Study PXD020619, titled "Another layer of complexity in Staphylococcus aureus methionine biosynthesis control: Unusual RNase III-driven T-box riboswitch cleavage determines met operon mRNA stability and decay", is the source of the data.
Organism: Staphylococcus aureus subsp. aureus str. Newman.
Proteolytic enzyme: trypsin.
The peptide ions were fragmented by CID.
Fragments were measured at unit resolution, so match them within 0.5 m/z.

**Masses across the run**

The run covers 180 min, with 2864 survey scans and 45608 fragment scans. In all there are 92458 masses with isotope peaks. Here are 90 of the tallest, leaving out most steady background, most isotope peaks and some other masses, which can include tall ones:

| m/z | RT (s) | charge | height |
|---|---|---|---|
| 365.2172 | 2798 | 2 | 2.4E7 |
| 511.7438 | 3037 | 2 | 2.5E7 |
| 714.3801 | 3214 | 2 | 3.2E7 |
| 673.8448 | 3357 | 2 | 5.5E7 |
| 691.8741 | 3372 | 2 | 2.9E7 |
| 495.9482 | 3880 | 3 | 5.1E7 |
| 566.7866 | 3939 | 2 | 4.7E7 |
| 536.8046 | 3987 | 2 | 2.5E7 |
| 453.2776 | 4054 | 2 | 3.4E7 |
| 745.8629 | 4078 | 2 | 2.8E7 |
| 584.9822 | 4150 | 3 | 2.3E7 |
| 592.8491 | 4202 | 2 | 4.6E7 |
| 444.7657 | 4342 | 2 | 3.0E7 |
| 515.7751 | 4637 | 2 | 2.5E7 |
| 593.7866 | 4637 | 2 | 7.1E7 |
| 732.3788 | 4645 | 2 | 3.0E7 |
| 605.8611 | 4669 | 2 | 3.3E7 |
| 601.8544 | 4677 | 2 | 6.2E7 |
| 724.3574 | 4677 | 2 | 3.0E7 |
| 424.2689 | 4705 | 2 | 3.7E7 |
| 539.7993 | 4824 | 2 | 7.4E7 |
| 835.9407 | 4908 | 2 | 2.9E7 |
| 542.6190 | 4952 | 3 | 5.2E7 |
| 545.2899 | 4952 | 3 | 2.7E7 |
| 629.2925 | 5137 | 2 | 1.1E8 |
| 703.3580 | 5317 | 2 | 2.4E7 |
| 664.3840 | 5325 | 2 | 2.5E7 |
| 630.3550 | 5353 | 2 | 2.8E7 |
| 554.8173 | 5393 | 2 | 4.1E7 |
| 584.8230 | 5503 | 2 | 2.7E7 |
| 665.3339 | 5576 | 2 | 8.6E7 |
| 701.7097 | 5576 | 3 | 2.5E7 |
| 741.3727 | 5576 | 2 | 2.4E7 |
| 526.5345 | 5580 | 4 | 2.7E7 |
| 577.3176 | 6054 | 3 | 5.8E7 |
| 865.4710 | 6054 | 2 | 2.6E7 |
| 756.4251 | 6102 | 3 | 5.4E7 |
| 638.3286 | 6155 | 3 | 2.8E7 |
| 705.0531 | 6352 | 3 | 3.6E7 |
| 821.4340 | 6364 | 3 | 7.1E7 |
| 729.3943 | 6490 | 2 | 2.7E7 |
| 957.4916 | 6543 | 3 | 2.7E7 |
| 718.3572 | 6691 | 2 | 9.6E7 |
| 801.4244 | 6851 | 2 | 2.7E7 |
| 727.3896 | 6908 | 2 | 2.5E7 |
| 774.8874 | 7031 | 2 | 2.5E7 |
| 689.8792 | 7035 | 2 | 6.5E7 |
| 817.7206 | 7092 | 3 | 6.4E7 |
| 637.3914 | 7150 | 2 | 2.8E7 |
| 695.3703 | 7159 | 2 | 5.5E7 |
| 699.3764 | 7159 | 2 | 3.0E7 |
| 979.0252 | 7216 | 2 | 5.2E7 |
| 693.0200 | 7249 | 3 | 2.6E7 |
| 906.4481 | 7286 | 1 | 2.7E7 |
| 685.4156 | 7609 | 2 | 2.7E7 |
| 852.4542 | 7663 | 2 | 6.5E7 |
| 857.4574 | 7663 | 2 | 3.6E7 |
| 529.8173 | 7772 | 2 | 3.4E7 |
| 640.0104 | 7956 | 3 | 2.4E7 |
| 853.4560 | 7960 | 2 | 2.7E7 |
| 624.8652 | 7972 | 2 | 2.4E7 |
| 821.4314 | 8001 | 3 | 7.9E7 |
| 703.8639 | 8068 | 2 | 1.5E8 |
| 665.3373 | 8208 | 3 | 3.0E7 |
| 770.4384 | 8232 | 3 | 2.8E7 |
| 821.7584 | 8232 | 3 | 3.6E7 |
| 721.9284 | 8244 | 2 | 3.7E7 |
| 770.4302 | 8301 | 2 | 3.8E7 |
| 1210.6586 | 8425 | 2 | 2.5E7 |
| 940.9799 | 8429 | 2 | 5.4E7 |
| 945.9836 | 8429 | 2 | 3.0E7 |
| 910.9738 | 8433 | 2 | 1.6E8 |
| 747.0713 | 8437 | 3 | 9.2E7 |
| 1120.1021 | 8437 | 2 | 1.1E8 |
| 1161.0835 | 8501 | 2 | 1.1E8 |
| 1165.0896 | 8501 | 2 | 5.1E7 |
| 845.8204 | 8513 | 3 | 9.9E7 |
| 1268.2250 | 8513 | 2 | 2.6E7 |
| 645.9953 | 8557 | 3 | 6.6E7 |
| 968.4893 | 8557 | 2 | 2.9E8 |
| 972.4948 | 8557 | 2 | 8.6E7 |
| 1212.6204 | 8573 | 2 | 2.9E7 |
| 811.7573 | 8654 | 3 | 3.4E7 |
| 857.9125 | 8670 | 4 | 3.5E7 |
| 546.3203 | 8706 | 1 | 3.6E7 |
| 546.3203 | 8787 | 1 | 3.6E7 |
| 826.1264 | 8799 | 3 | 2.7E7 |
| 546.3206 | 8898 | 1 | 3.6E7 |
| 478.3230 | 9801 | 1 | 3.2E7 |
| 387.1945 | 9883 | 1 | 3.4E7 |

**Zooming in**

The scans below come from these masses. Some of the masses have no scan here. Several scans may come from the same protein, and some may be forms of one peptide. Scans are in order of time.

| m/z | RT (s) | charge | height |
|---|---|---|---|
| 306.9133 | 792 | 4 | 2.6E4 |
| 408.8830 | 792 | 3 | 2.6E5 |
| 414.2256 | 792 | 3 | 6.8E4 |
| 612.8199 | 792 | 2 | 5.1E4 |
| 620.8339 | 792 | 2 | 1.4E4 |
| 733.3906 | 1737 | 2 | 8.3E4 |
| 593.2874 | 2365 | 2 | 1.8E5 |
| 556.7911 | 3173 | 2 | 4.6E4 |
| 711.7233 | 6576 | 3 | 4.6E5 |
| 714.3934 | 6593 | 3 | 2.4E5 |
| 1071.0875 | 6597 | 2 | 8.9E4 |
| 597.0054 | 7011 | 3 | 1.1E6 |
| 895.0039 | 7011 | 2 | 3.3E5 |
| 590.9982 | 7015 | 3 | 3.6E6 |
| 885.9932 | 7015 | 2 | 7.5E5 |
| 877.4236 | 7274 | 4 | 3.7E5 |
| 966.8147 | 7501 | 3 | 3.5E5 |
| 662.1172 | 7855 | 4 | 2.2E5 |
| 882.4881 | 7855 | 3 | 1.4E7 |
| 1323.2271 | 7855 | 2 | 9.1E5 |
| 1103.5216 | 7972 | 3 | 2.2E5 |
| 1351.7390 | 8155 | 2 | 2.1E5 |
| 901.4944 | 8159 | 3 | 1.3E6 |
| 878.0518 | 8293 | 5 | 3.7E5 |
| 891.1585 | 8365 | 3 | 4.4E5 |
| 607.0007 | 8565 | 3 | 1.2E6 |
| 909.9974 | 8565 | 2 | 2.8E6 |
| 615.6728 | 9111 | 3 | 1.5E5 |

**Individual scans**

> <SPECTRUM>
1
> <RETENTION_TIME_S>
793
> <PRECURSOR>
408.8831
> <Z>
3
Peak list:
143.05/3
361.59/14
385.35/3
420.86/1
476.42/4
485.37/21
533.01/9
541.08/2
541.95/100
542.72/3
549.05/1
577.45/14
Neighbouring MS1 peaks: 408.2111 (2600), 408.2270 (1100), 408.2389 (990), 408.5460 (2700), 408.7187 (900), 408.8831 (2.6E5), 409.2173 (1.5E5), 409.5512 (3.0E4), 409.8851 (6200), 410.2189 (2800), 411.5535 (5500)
Top hit: AAIEEAHKNNK
Assignment confidence: high
Other possibilities: none
Source protein: 3-hexulose-6-phosphate synthase (SAV0570, Q99W39)
Peak annotations:
143.05 → b2
361.59 → b7++ or y9+++
476.42 → y8-H2O++
485.37 → y8++ or y4-H2O
533.01 → y9-H2O++
541.95 → y9++
577.45 → y10++

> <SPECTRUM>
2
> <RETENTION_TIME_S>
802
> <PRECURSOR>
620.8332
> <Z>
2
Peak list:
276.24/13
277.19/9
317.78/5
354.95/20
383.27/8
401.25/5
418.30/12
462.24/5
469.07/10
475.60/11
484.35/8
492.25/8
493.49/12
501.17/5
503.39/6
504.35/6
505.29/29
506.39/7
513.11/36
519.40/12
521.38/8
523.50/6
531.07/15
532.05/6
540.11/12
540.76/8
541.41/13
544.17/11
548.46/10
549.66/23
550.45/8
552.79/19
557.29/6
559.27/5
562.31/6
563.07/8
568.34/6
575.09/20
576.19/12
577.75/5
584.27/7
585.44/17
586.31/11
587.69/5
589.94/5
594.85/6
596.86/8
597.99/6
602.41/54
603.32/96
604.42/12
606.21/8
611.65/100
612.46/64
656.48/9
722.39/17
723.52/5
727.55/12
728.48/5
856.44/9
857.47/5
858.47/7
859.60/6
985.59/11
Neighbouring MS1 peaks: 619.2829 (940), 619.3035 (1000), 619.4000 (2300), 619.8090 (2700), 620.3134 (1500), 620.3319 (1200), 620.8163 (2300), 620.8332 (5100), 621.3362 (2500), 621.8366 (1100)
Top hit: AAIEEAHK[Label:13C(6)15N(2)]NNK[Label:13C(6)15N(2)]
Assignment confidence: high
Other possibilities: none
Source protein: 3-hexulose-6-phosphate synthase (SAV0570, Q99W39)
Peak annotations:
383.27 → y3
493.49 → y8++
519.40 → y4
585.44 → b6 or y10++
611.65 → parent-H2O++
656.48 → y5
722.39 → b7
723.52 → b7 13C
727.55 → y6
728.48 → y6 13C
856.44 → y7
857.47 → y7 13C
858.47 → b8
985.59 → y8

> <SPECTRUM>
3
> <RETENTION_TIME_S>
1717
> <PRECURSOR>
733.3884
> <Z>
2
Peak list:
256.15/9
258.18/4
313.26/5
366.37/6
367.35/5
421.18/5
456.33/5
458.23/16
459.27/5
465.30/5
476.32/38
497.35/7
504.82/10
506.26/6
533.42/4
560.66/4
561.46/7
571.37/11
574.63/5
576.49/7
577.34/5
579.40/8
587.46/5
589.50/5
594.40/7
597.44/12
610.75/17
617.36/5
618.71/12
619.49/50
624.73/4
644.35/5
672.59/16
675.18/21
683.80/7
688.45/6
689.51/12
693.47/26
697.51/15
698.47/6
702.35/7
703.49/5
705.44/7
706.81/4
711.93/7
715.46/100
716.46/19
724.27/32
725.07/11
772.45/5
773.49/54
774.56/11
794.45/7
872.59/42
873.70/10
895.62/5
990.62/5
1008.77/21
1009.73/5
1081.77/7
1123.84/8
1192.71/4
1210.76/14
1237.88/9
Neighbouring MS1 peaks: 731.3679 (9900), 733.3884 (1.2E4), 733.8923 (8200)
Top hit: VENDK[Label:13C(6)15N(2)]VTTSVETK[Label:13C(6)15N(2)]
Assignment confidence: high
Other possibilities: none
Source protein: Lytic regulatory protein (NWMN_2051, A0A0H3KE71)
Peak annotations:
256.15 → y2
458.23 → b4
459.27 → b4 13C
504.82 → y9++
571.37 → y5
576.49 → b5-H2O
594.40 → b5
619.49 → y11++
672.59 → y6
693.47 → b6
724.27 → parent-H2O++
773.49 → y7
774.56 → y7 13C
794.45 → b7
872.59 → y8
873.70 → y8 13C
895.62 → b8
990.62 → y9-H2O
1008.77 → y9
1009.73 → y9 13C
1081.77 → b10
1123.84 → y10
1192.71 → b11-H2O
1210.76 → b11
1237.88 → y11

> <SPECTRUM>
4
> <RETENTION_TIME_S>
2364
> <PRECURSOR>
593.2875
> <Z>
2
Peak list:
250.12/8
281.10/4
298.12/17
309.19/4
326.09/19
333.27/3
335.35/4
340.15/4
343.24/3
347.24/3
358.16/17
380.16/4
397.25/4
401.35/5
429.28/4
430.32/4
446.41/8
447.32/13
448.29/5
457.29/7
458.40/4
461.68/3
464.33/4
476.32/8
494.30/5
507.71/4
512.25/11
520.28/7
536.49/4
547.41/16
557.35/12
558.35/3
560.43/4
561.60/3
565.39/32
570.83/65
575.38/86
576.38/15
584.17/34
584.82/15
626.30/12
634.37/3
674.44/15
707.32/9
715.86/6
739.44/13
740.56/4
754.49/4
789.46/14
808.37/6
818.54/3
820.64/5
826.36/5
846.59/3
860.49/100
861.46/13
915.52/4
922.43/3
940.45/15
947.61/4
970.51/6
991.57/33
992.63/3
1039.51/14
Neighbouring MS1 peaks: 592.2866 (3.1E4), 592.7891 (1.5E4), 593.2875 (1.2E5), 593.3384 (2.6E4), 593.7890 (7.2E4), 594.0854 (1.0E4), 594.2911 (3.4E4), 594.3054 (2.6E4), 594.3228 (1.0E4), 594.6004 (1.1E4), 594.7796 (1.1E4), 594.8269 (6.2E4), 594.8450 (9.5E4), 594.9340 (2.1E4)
Top hit: [Carbamidomethyl]-HMADNISNVK
Assignment confidence: low
Other possibilities: H[Carbamidomethyl]MADNISNVK (very low)
Localization is not certain.
Source protein: 3-hexulose-6-phosphate synthase (SAV0570, Q99W39)
Peak annotations (top candidate):
298.12 → a2
326.09 → b2
343.24 → y3-NH3
397.25 → b3
429.28 → y4-H2O
447.32 → y4
448.29 → y4 13C
494.30 → b4-H2O
512.25 → b4
560.43 → y5
584.17 → parent-H2O++
626.30 → b5
674.44 → y6
739.44 → b6
740.56 → b6 13C
789.46 → y7
808.37 → b7-H2O
826.36 → b7
860.49 → y8
861.46 → y8 13C
922.43 → b8-H2O
940.45 → b8
991.57 → y9
992.63 → y9 13C
1039.51 → b9

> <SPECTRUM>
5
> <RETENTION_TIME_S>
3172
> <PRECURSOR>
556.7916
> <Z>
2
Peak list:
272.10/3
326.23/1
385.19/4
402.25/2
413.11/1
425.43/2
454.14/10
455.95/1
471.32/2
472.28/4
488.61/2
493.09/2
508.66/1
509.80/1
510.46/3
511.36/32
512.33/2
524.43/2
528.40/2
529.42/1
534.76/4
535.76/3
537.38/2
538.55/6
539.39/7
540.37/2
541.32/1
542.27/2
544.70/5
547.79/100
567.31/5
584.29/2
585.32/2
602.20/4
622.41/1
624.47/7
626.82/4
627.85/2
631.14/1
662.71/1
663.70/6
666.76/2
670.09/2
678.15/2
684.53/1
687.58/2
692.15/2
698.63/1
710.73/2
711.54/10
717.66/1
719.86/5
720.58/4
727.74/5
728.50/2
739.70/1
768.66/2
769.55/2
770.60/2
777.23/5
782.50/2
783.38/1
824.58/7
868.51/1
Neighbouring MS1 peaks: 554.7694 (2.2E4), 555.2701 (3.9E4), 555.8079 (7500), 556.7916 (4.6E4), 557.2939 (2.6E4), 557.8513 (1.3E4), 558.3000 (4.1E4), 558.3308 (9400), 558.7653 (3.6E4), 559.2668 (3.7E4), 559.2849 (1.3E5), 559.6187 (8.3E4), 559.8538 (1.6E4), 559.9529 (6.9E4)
Top hit: QC[Carbamidomethyl]LSLPQTR[Label:13C(6)15N(4)]
Assignment confidence: high
Other possibilities: none
Source protein: DeoR family regulatory protein (NWMN_2213, A0A0H3KA23)
Peak annotations:
272.10 → b2-NH3
385.19 → b3-NH3
472.28 → b4-NH3
511.36 → y4
512.33 → y4 13C
547.79 → parent-H2O++
624.47 → y5
711.54 → y6
824.58 → y7

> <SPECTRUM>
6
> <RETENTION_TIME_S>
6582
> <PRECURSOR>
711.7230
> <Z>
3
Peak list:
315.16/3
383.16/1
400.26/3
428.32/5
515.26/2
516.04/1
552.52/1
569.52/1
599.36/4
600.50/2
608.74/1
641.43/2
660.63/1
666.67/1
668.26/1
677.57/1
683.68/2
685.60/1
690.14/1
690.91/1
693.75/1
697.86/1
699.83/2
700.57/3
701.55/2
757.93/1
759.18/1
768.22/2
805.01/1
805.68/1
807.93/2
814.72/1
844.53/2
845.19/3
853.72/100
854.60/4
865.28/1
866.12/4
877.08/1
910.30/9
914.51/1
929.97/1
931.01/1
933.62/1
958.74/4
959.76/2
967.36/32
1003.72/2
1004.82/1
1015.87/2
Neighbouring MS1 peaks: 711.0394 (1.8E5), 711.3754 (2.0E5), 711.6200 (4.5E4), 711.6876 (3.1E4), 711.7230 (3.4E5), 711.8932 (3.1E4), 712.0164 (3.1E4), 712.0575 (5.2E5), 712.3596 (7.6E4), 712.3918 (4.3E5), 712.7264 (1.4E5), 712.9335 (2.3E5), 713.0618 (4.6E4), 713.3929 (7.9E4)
Top hit: SLNIPTIIHESDLTPGLANK
Assignment confidence: high
Other possibilities: none
Source protein: UDP-N-acetylglucosamine--N-acetylmuramyl-(pentapeptide) pyrophosphoryl-undecaprenol N-acetylglucosamine transferase (murG, A6QGX0)
Peak annotations:
400.26 → a4
599.36 → y6
600.50 → y6 13C
700.57 → y7
701.55 → y7 13C
853.72 → y16++
910.30 → y17++
967.36 → y18++

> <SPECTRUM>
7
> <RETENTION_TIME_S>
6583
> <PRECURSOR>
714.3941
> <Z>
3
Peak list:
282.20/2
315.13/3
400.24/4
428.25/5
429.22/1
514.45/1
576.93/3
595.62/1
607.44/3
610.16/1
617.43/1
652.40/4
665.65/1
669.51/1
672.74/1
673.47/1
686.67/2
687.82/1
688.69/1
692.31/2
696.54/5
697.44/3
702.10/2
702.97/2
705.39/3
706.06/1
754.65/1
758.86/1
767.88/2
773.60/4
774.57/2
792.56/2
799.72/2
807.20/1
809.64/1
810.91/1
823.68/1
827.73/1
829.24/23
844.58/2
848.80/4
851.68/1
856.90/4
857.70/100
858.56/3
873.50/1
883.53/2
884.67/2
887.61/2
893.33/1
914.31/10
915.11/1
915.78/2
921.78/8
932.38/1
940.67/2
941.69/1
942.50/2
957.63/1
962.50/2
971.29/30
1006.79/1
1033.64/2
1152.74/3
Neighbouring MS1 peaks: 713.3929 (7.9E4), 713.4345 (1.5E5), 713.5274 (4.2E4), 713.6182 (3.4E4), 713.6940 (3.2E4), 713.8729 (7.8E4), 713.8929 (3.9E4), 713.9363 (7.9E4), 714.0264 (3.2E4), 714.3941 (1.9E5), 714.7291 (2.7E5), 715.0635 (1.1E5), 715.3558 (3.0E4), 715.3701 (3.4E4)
Compared with scan 6, the neutral mass is about 8.01 Da heavier. Moved by the same mass, divided by the ion's charge: that scan's y6 to 607.44, y16++ to 857.70, y17++ to 914.31, y18++ to 971.29.
Top hit: SLNIPTIIHESDLTPGLANK[Label:13C(6)15N(2)]
Assignment confidence: fairly high
Other possibilities: none
Source protein: UDP-N-acetylglucosamine--N-acetylmuramyl-(pentapeptide) pyrophosphoryl-undecaprenol N-acetylglucosamine transferase (murG, A6QGX0)
Peak annotations:
315.13 → b3
400.24 → a4
428.25 → b4
429.22 → b4 13C
576.93 → y11++
607.44 → y6
767.88 → b14++
857.70 → y16++
914.31 → y17++
971.29 → y18++
1152.74 → y11

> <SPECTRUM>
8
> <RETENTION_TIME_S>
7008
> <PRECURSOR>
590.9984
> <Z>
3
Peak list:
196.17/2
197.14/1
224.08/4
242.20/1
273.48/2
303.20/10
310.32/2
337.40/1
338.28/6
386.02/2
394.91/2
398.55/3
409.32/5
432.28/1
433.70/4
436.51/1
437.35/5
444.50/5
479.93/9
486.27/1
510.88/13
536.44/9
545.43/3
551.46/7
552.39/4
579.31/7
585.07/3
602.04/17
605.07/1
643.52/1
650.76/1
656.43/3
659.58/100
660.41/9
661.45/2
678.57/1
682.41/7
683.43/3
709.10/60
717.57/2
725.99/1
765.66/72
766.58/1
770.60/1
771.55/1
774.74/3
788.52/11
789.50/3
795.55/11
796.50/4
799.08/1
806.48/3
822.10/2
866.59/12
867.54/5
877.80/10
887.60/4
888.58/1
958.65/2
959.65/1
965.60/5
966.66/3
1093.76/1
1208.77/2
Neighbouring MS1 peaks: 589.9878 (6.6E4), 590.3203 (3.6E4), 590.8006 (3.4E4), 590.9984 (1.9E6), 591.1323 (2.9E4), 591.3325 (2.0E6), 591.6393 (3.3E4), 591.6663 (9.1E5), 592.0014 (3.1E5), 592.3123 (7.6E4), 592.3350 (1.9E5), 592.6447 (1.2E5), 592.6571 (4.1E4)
Top hit: QLLVDMIAVQDLEKR
Assignment confidence: high
Other possibilities: none
Source protein: 3-hexulose-6-phosphate synthase (SAV0570, Q99W39)
Peak annotations:
224.08 → b2-H2O
303.20 → y2
338.28 → b3-NH3
394.91 → y6++
437.35 → b4-NH3
444.50 → y7++
479.93 → y8++
510.88 → y13+++
536.44 → y9++
545.43 → y4
551.46 → b5-H2O
602.04 → y10++
659.58 → y11++
682.41 → b6-H2O
709.10 → y12++
765.66 → y13++
788.52 → y6
789.50 → y6 13C
795.55 → b7-H2O
822.10 → y14++
866.59 → b8-H2O
887.60 → y7
888.58 → y7 13C
958.65 → y8
959.65 → y8 13C
965.60 → b9-H2O
966.66 → b9-H2O 13C

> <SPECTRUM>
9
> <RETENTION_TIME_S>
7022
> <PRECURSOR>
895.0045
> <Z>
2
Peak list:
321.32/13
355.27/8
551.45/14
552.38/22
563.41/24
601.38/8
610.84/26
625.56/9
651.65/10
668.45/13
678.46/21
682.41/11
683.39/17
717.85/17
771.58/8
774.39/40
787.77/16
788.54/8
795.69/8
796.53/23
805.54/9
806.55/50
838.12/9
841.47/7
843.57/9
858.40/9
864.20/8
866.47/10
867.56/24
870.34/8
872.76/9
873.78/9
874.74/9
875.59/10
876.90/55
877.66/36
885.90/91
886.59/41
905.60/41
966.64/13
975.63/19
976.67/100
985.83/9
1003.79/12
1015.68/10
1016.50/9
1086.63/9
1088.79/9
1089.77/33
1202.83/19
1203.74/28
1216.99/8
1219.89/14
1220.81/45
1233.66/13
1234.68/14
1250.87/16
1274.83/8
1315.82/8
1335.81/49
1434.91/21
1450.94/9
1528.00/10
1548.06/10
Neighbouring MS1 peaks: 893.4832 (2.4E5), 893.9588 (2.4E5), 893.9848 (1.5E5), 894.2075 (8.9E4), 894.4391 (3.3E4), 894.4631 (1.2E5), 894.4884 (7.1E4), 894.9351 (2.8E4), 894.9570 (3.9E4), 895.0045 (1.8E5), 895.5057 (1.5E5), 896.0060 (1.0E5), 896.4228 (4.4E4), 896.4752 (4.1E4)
Against scan 8, the neutral mass is about 18.02 Da heavier. Shifted by that mass: that scan's y2 to 321.32, y4 to 563.41, y6 to 806.55, y7 to 905.60, y8 to 976.67.
Top hit: QLLVDMIAVQDLEK[Label:13C(6)15N(2)]R[Label:13C(6)15N(4)]
Assignment confidence: high
Other possibilities: none
Source protein: 3-hexulose-6-phosphate synthase (SAV0570, Q99W39)
Peak annotations:
321.32 → y2
355.27 → b3
551.45 → b5-H2O
552.38 → b5-NH3
563.41 → y4
610.84 → y10++
668.45 → y11++
678.46 → y5
682.41 → b6-H2O
683.39 → b6-NH3
774.39 → y13++
795.69 → b7-H2O
796.53 → b7-NH3
806.55 → y6
867.56 → b8-NH3
885.90 → parent-H2O++
905.60 → y7
966.64 → b9-NH3
976.67 → y8
1089.77 → y9
1203.74 → y10-NH3
1220.81 → y10
1335.81 → y11
1434.91 → y12
1450.94 → b13-H2O
1548.06 → y13

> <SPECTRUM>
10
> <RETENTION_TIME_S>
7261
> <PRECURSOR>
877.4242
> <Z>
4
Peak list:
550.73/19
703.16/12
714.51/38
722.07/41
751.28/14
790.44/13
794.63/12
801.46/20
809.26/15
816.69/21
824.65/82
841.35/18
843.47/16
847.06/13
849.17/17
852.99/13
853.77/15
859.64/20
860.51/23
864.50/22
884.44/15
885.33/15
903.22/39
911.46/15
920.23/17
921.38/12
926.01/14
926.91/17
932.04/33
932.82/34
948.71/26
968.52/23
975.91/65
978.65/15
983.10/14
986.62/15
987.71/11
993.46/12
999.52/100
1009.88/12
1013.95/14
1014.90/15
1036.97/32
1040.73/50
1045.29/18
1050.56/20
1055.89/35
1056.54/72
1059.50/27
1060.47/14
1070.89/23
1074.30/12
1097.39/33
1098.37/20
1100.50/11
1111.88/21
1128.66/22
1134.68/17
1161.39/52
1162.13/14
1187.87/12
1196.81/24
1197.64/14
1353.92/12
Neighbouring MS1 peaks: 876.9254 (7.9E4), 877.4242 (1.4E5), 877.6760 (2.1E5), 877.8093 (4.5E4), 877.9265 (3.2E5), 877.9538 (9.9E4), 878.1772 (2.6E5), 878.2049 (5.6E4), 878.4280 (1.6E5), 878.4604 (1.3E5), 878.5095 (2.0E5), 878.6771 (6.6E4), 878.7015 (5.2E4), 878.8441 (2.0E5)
Top hit: AKELDEMGADYIAVHTGYDLQAEGQSPLESLR
Assignment confidence: high
Other possibilities: none
Source protein: 3-hexulose-6-phosphate synthase (SAV0570, Q99W39)
Peak annotations:
714.51 → y6
801.46 → y7
816.69 → y22+++
911.46 → y8-H2O
932.04 → b26+++
932.82 → y17++
968.52 → y9-H2O
983.10 → b18++
986.62 → y9
987.71 → y9 13C
1040.73 → b19++
1050.56 → y19++
1097.39 → b20++
1161.39 → b21++
1196.81 → b22++
1353.92 → b25++

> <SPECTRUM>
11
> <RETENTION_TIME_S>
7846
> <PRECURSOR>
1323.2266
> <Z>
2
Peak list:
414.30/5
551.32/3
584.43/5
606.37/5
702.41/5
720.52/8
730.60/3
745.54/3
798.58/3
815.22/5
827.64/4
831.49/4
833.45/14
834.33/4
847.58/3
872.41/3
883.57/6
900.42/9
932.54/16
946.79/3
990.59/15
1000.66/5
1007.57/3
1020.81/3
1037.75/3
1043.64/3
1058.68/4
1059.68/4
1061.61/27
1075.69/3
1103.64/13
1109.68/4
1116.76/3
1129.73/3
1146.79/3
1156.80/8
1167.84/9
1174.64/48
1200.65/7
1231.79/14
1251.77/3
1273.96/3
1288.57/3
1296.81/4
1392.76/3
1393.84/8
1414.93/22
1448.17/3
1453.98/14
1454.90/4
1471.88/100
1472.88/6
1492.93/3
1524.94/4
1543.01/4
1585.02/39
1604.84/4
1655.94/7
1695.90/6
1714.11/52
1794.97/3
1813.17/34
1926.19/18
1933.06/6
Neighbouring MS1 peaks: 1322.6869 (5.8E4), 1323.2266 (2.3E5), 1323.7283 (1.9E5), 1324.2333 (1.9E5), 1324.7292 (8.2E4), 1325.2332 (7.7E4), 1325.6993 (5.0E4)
Top hit: VKDYVDIVEIGTPIIYNEGLPAVK
Assignment confidence: high
Other possibilities: none
Source protein: 3-hexulose-6-phosphate synthase (SAV0570, Q99W39)
Peak annotations:
414.30 → y4
584.43 → y6
702.41 → b6-H2O
720.52 → b6
827.64 → y8
833.45 → b7
834.33 → b7 13C
932.54 → b8
990.59 → y9
1043.64 → b9-H2O
1061.61 → b9
1103.64 → y10
1146.79 → a10
1156.80 → b10-H2O or b21-NH3++
1174.64 → b10
1231.79 → b11
1273.96 → y23++
1296.81 → y12-NH3
1414.93 → y13
1453.98 → y14-H2O
1471.88 → y14
1472.88 → y14 13C
1524.94 → b14-H2O
1543.01 → b14
1585.02 → y15
1655.94 → b15
1695.90 → y16-H2O
1714.11 → y16
1794.97 → y17-H2O
1813.17 → y17
1926.19 → y18
1933.06 → b17

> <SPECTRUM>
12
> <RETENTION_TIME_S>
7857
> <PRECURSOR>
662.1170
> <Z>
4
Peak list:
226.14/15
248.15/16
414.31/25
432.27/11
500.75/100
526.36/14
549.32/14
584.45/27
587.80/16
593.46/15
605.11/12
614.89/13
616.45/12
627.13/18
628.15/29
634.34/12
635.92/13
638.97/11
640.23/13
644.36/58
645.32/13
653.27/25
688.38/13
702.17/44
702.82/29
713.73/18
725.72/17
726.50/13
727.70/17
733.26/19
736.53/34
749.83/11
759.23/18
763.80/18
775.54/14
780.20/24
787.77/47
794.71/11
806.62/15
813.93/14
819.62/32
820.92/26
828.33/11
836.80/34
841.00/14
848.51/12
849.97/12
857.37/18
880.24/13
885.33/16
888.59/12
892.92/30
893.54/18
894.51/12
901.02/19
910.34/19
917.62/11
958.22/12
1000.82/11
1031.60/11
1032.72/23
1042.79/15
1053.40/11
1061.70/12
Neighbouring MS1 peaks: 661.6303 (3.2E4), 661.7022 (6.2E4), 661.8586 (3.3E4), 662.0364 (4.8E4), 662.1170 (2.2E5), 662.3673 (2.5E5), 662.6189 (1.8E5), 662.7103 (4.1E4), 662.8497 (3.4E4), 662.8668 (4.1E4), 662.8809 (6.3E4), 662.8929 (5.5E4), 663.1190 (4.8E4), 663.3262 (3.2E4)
Same neutral mass as scan 11, at another charge and at about the same time. The peaks in common include that scan's b9, y4 and y6.
Top hit: VKDYVDIVEIGTPIIYNEGLPAVK
Assignment confidence: fairly high
Other possibilities: none
Source protein: 3-hexulose-6-phosphate synthase (SAV0570, Q99W39)
Peak annotations:
414.31 → y4
584.45 → y6
616.45 → b11++
736.53 → y14++
819.62 → b15-H2O++
910.34 → b16++
1031.60 → b18++
1061.70 → b9

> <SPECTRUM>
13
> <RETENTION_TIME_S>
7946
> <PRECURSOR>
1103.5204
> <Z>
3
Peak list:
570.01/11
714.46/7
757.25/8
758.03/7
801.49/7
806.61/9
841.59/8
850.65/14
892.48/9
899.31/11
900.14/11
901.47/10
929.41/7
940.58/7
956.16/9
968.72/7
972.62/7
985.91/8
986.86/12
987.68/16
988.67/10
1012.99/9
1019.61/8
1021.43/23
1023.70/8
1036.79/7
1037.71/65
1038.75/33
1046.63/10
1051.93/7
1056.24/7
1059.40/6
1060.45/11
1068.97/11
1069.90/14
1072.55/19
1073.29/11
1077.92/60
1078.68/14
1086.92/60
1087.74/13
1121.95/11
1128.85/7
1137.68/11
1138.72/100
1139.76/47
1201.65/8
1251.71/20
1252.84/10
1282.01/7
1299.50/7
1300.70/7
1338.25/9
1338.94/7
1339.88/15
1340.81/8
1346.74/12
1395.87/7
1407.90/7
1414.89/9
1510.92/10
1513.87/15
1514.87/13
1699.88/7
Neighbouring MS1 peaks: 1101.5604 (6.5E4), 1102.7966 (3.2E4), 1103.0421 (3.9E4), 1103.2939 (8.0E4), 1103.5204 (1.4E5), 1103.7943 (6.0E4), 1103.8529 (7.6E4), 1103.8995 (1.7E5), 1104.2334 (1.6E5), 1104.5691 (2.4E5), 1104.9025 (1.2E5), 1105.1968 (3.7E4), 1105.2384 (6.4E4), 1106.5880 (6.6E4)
Top hit: no reliable match

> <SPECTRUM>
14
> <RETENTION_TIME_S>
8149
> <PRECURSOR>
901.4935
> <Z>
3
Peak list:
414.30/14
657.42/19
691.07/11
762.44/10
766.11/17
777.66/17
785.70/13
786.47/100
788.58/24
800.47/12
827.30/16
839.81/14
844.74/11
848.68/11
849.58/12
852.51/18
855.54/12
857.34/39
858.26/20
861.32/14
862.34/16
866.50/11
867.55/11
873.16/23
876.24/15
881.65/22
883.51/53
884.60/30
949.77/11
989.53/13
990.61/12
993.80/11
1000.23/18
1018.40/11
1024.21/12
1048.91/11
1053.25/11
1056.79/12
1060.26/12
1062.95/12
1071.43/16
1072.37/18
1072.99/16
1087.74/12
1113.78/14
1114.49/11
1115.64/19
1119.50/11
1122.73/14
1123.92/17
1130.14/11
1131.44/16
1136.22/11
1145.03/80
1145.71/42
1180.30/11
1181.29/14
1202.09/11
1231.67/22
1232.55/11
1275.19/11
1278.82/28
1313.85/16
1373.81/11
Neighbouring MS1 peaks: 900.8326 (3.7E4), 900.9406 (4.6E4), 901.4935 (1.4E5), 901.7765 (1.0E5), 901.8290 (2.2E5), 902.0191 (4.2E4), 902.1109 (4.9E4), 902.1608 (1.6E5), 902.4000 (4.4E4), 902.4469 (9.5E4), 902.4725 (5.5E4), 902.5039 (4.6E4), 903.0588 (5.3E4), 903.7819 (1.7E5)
Top hit: [Carbamidomethyl]-VKDYVDIVEIGTPIIYNEGLPAVK
Assignment confidence: very low
Other possibilities: none
Source protein: 3-hexulose-6-phosphate synthase (SAV0570, Q99W39), if the peptide is right
Peak annotations:
414.30 → y4
657.42 → y12++
800.47 → b14++
857.34 → b15++ or y16++
989.53 → b8
1060.26 → b18++
1145.03 → b20++
1231.67 → b10
1232.55 → b10 13C
1278.82 → b23++
1313.85 → y12

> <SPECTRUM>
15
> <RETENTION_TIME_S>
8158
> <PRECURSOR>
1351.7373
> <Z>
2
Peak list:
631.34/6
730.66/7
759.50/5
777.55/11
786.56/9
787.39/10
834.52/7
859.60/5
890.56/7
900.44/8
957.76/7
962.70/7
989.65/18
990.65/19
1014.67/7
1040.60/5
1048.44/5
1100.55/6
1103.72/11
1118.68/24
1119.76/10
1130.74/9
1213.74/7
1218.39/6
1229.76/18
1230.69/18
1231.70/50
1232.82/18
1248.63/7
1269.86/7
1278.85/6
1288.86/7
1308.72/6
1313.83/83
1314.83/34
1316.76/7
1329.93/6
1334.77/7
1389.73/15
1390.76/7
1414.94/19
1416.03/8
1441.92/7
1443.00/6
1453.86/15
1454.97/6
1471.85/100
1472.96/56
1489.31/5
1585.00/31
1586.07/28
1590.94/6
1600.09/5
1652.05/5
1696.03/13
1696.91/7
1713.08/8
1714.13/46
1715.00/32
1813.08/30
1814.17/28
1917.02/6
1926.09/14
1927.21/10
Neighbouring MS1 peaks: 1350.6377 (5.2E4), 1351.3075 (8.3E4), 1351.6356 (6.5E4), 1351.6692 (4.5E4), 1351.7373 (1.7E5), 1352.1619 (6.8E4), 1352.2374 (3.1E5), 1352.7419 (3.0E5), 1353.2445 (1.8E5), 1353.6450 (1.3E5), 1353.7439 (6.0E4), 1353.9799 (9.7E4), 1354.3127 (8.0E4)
Top hit: [Carbamidomethyl]-VKDYVDIVEIGTPIIYNEGLPAVK
Assignment confidence: very low
Other possibilities: none
Source protein: 3-hexulose-6-phosphate synthase (SAV0570, Q99W39), if the peptide is right
Peak annotations:
759.50 → b6-H2O
777.55 → b6
890.56 → b7
989.65 → b8
990.65 → y9
1100.55 → b9-H2O
1103.72 → y10
1118.68 → b9
1119.76 → b9 13C
1213.74 → b10-H2O
1231.70 → b10
1232.82 → b10 13C
1278.85 → b23++
1288.86 → b11
1313.83 → y12
1314.83 → y12 13C
1389.73 → b12
1390.76 → b12 13C
1414.94 → y13
1416.03 → y13 13C
1453.86 → y14-H2O
1471.85 → y14
1472.96 → y14 13C
1585.00 → y15
1586.07 → y15 13C
1600.09 → b14
1696.03 → b15-NH3 or y16-H2O
1713.08 → b15
1714.13 → y16
1715.00 → y16 13C
1813.08 → y17
1814.17 → y17 13C
1926.09 → y18
1927.21 → y18 13C

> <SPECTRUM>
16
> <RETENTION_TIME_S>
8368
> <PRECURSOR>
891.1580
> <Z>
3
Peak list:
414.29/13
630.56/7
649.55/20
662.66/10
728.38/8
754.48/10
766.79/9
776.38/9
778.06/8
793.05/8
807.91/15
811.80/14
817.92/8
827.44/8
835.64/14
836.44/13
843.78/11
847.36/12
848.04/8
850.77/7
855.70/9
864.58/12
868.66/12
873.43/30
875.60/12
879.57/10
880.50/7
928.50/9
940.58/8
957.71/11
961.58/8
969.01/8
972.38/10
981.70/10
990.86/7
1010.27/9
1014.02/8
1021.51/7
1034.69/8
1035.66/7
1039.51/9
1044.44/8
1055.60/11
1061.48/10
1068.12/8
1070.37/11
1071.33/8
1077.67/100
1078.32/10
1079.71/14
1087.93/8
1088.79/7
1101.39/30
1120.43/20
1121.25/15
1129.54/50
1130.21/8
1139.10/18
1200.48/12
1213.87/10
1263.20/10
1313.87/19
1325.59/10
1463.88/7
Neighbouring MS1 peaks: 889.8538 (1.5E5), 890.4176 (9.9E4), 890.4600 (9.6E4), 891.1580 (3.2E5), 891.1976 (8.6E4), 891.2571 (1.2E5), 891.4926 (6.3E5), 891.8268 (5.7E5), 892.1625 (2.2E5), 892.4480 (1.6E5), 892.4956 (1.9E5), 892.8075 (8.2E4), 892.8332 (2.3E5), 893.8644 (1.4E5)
Top hit: [Delta:H(2)C(2)]-VKDYVDIVEIGTPIIYNEGLPAVK
Assignment confidence: medium
Other possibilities: none
Source protein: 3-hexulose-6-phosphate synthase (SAV0570, Q99W39), if the peptide is right
Peak annotations:
414.29 → y4
728.38 → b13++ or b6-H2O
793.05 → y15++
827.44 → y8
940.58 → b8-H2O
1021.51 → y19++
1044.44 → b18++
1129.54 → b20++
1213.87 → b22++
1263.20 → b23++
1313.87 → y12

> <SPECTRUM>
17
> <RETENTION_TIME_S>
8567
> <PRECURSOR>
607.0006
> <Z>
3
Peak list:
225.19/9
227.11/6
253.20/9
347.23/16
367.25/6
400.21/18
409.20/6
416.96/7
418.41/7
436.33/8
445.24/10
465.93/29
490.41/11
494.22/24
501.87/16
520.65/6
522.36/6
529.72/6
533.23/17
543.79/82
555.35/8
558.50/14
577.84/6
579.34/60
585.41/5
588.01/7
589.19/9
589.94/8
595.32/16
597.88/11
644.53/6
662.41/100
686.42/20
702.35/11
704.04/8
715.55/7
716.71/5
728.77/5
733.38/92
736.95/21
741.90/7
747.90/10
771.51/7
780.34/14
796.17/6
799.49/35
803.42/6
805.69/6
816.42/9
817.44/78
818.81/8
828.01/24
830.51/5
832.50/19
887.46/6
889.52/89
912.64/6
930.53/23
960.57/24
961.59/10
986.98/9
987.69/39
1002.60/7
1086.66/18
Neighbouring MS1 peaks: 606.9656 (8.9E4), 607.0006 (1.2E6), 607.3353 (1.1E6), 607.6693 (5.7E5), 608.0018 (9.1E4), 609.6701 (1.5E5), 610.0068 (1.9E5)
Top hit: FGADVITILGVAEDASIK
Assignment confidence: high
Other possibilities: none
Source protein: 3-hexulose-6-phosphate synthase (SAV0570, Q99W39)
Peak annotations:
347.23 → y3
367.25 → y7++
416.96 → y8++
418.41 → y4
436.33 → y9-H2O++
445.24 → y9++
465.93 → b9++
494.22 → b10++
501.87 → y10++
533.23 → y5
543.79 → b11++
558.50 → y11++
579.34 → b12++
585.41 → b6-H2O
662.41 → y6
686.42 → b7-H2O
733.38 → y7
736.95 → b15++
771.51 → b16-H2O++
780.34 → b16++
799.49 → b8-H2O
817.44 → b8
832.50 → y8
889.52 → y9
930.53 → b9
987.69 → b10
1002.60 → y10
1086.66 → b11

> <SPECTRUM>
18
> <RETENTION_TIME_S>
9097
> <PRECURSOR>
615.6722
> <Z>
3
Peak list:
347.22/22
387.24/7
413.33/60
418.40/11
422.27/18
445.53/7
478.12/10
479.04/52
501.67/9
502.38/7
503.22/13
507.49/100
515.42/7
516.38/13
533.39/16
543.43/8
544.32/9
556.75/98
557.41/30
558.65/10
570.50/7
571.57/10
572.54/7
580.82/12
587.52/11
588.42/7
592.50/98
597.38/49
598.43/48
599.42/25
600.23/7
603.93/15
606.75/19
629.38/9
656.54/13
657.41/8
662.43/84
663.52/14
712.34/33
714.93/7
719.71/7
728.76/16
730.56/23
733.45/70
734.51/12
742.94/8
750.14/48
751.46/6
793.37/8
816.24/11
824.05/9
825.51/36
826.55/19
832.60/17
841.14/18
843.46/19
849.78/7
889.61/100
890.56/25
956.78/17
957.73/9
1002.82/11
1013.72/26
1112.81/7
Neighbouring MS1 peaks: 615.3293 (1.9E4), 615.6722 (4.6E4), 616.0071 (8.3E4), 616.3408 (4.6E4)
Relative to scan 17, the neutral mass is about 26.01 Da heavier. The peaks in common include that scan's y3, y4, y5, y6, y7, y8, y9 and y9++. Moved by the same mass, divided by the ion's charge: that scan's b8 to 843.46, b9 to 956.78, b9++ to 479.04, b10 to 1013.72, b10++ to 507.49.
Top hit: [Delta:H(2)C(2)]-FGADVITILGVAEDASIK
Assignment confidence: low
Other possibilities: none
Source protein: 3-hexulose-6-phosphate synthase (SAV0570, Q99W39), if the peptide is right
Peak annotations:
347.22 → y3
418.40 → y4
445.53 → y9++
479.04 → b9++
507.49 → b10++
515.42 → y5-H2O
516.38 → b5
533.39 → y5
556.75 → b11++
592.50 → b12++
629.38 → b6
662.43 → y6
663.52 → y6 13C
730.56 → b7
733.45 → y7
734.51 → y7 13C
750.14 → b15++
793.37 → b16++
832.60 → y8
841.14 → b17-H2O++
843.46 → b8
889.61 → y9
890.56 → y9 13C
956.78 → b9
957.73 → b9 13C
1013.72 → b10
1112.81 → b11

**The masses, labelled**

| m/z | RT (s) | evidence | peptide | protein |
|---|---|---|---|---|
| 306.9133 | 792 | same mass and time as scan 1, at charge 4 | AAIEEAHKNNK | SAV0570 |
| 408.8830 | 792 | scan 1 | AAIEEAHKNNK | SAV0570 |
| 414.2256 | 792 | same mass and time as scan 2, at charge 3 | AAIEEAHK[Label:13C(6)15N(2)]NNK[Label:13C(6)15N(2)] | SAV0570 |
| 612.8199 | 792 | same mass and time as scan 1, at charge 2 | AAIEEAHKNNK | SAV0570 |
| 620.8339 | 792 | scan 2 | AAIEEAHK[Label:13C(6)15N(2)]NNK[Label:13C(6)15N(2)] | SAV0570 |
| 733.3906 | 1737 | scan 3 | VENDK[Label:13C(6)15N(2)]VTTSVETK[Label:13C(6)15N(2)] | Lytic regulatory protein (A0A0H3KE71) |
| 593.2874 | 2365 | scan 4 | [Carbamidomethyl]-HMADNISNVK (site uncertain) | SAV0570 |
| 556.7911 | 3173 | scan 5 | QC[Carbamidomethyl]LSLPQTR[Label:13C(6)15N(4)] | DeoR family regulatory protein (A0A0H3KA23) |
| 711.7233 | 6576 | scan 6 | SLNIPTIIHESDLTPGLANK | murG |
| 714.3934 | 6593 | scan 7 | SLNIPTIIHESDLTPGLANK[Label:13C(6)15N(2)] | murG |
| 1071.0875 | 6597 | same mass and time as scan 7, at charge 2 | SLNIPTIIHESDLTPGLANK[Label:13C(6)15N(2)] | murG |
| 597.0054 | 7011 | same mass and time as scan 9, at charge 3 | QLLVDMIAVQDLEK[Label:13C(6)15N(2)]R[Label:13C(6)15N(4)] | SAV0570 |
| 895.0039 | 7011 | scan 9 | QLLVDMIAVQDLEK[Label:13C(6)15N(2)]R[Label:13C(6)15N(4)] | SAV0570 |
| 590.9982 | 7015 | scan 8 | QLLVDMIAVQDLEKR | SAV0570 |
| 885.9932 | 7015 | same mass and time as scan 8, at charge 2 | QLLVDMIAVQDLEKR | SAV0570 |
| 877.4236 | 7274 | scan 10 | AKELDEMGADYIAVHTGYDLQAEGQSPLESLR | SAV0570 |
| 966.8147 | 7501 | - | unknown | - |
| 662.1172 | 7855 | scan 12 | VKDYVDIVEIGTPIIYNEGLPAVK | SAV0570 |
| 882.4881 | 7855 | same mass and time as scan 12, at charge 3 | VKDYVDIVEIGTPIIYNEGLPAVK | SAV0570 |
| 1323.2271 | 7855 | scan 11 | VKDYVDIVEIGTPIIYNEGLPAVK | SAV0570 |
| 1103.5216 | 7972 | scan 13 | unknown | - |
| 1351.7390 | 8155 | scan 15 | [Carbamidomethyl]-VKDYVDIVEIGTPIIYNEGLPAVK (only a guess) | SAV0570, if the peptide is right |
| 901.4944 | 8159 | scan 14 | [Carbamidomethyl]-VKDYVDIVEIGTPIIYNEGLPAVK (only a guess) | SAV0570, if the peptide is right |
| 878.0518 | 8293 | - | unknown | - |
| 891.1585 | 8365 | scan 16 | [Delta:H(2)C(2)]-VKDYVDIVEIGTPIIYNEGLPAVK (uncertain) | SAV0570, if the peptide is right |
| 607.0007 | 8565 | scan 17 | FGADVITILGVAEDASIK | SAV0570 |
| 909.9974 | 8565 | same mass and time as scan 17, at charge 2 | FGADVITILGVAEDASIK | SAV0570 |
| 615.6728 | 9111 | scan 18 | [Delta:H(2)C(2)]-FGADVITILGVAEDASIK (uncertain) | SAV0570, if the peptide is right |

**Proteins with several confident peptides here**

- Scans 1, 2, 4, 8, 9, 10, 11, 12 and 17: 6 peptides of 3-hexulose-6-phosphate synthase (SAV0570, Q99W39). These scans cover residues 22-55 and 76-151 of its 210 residues. Scans 14, 15, 16 and 18 may belong here too.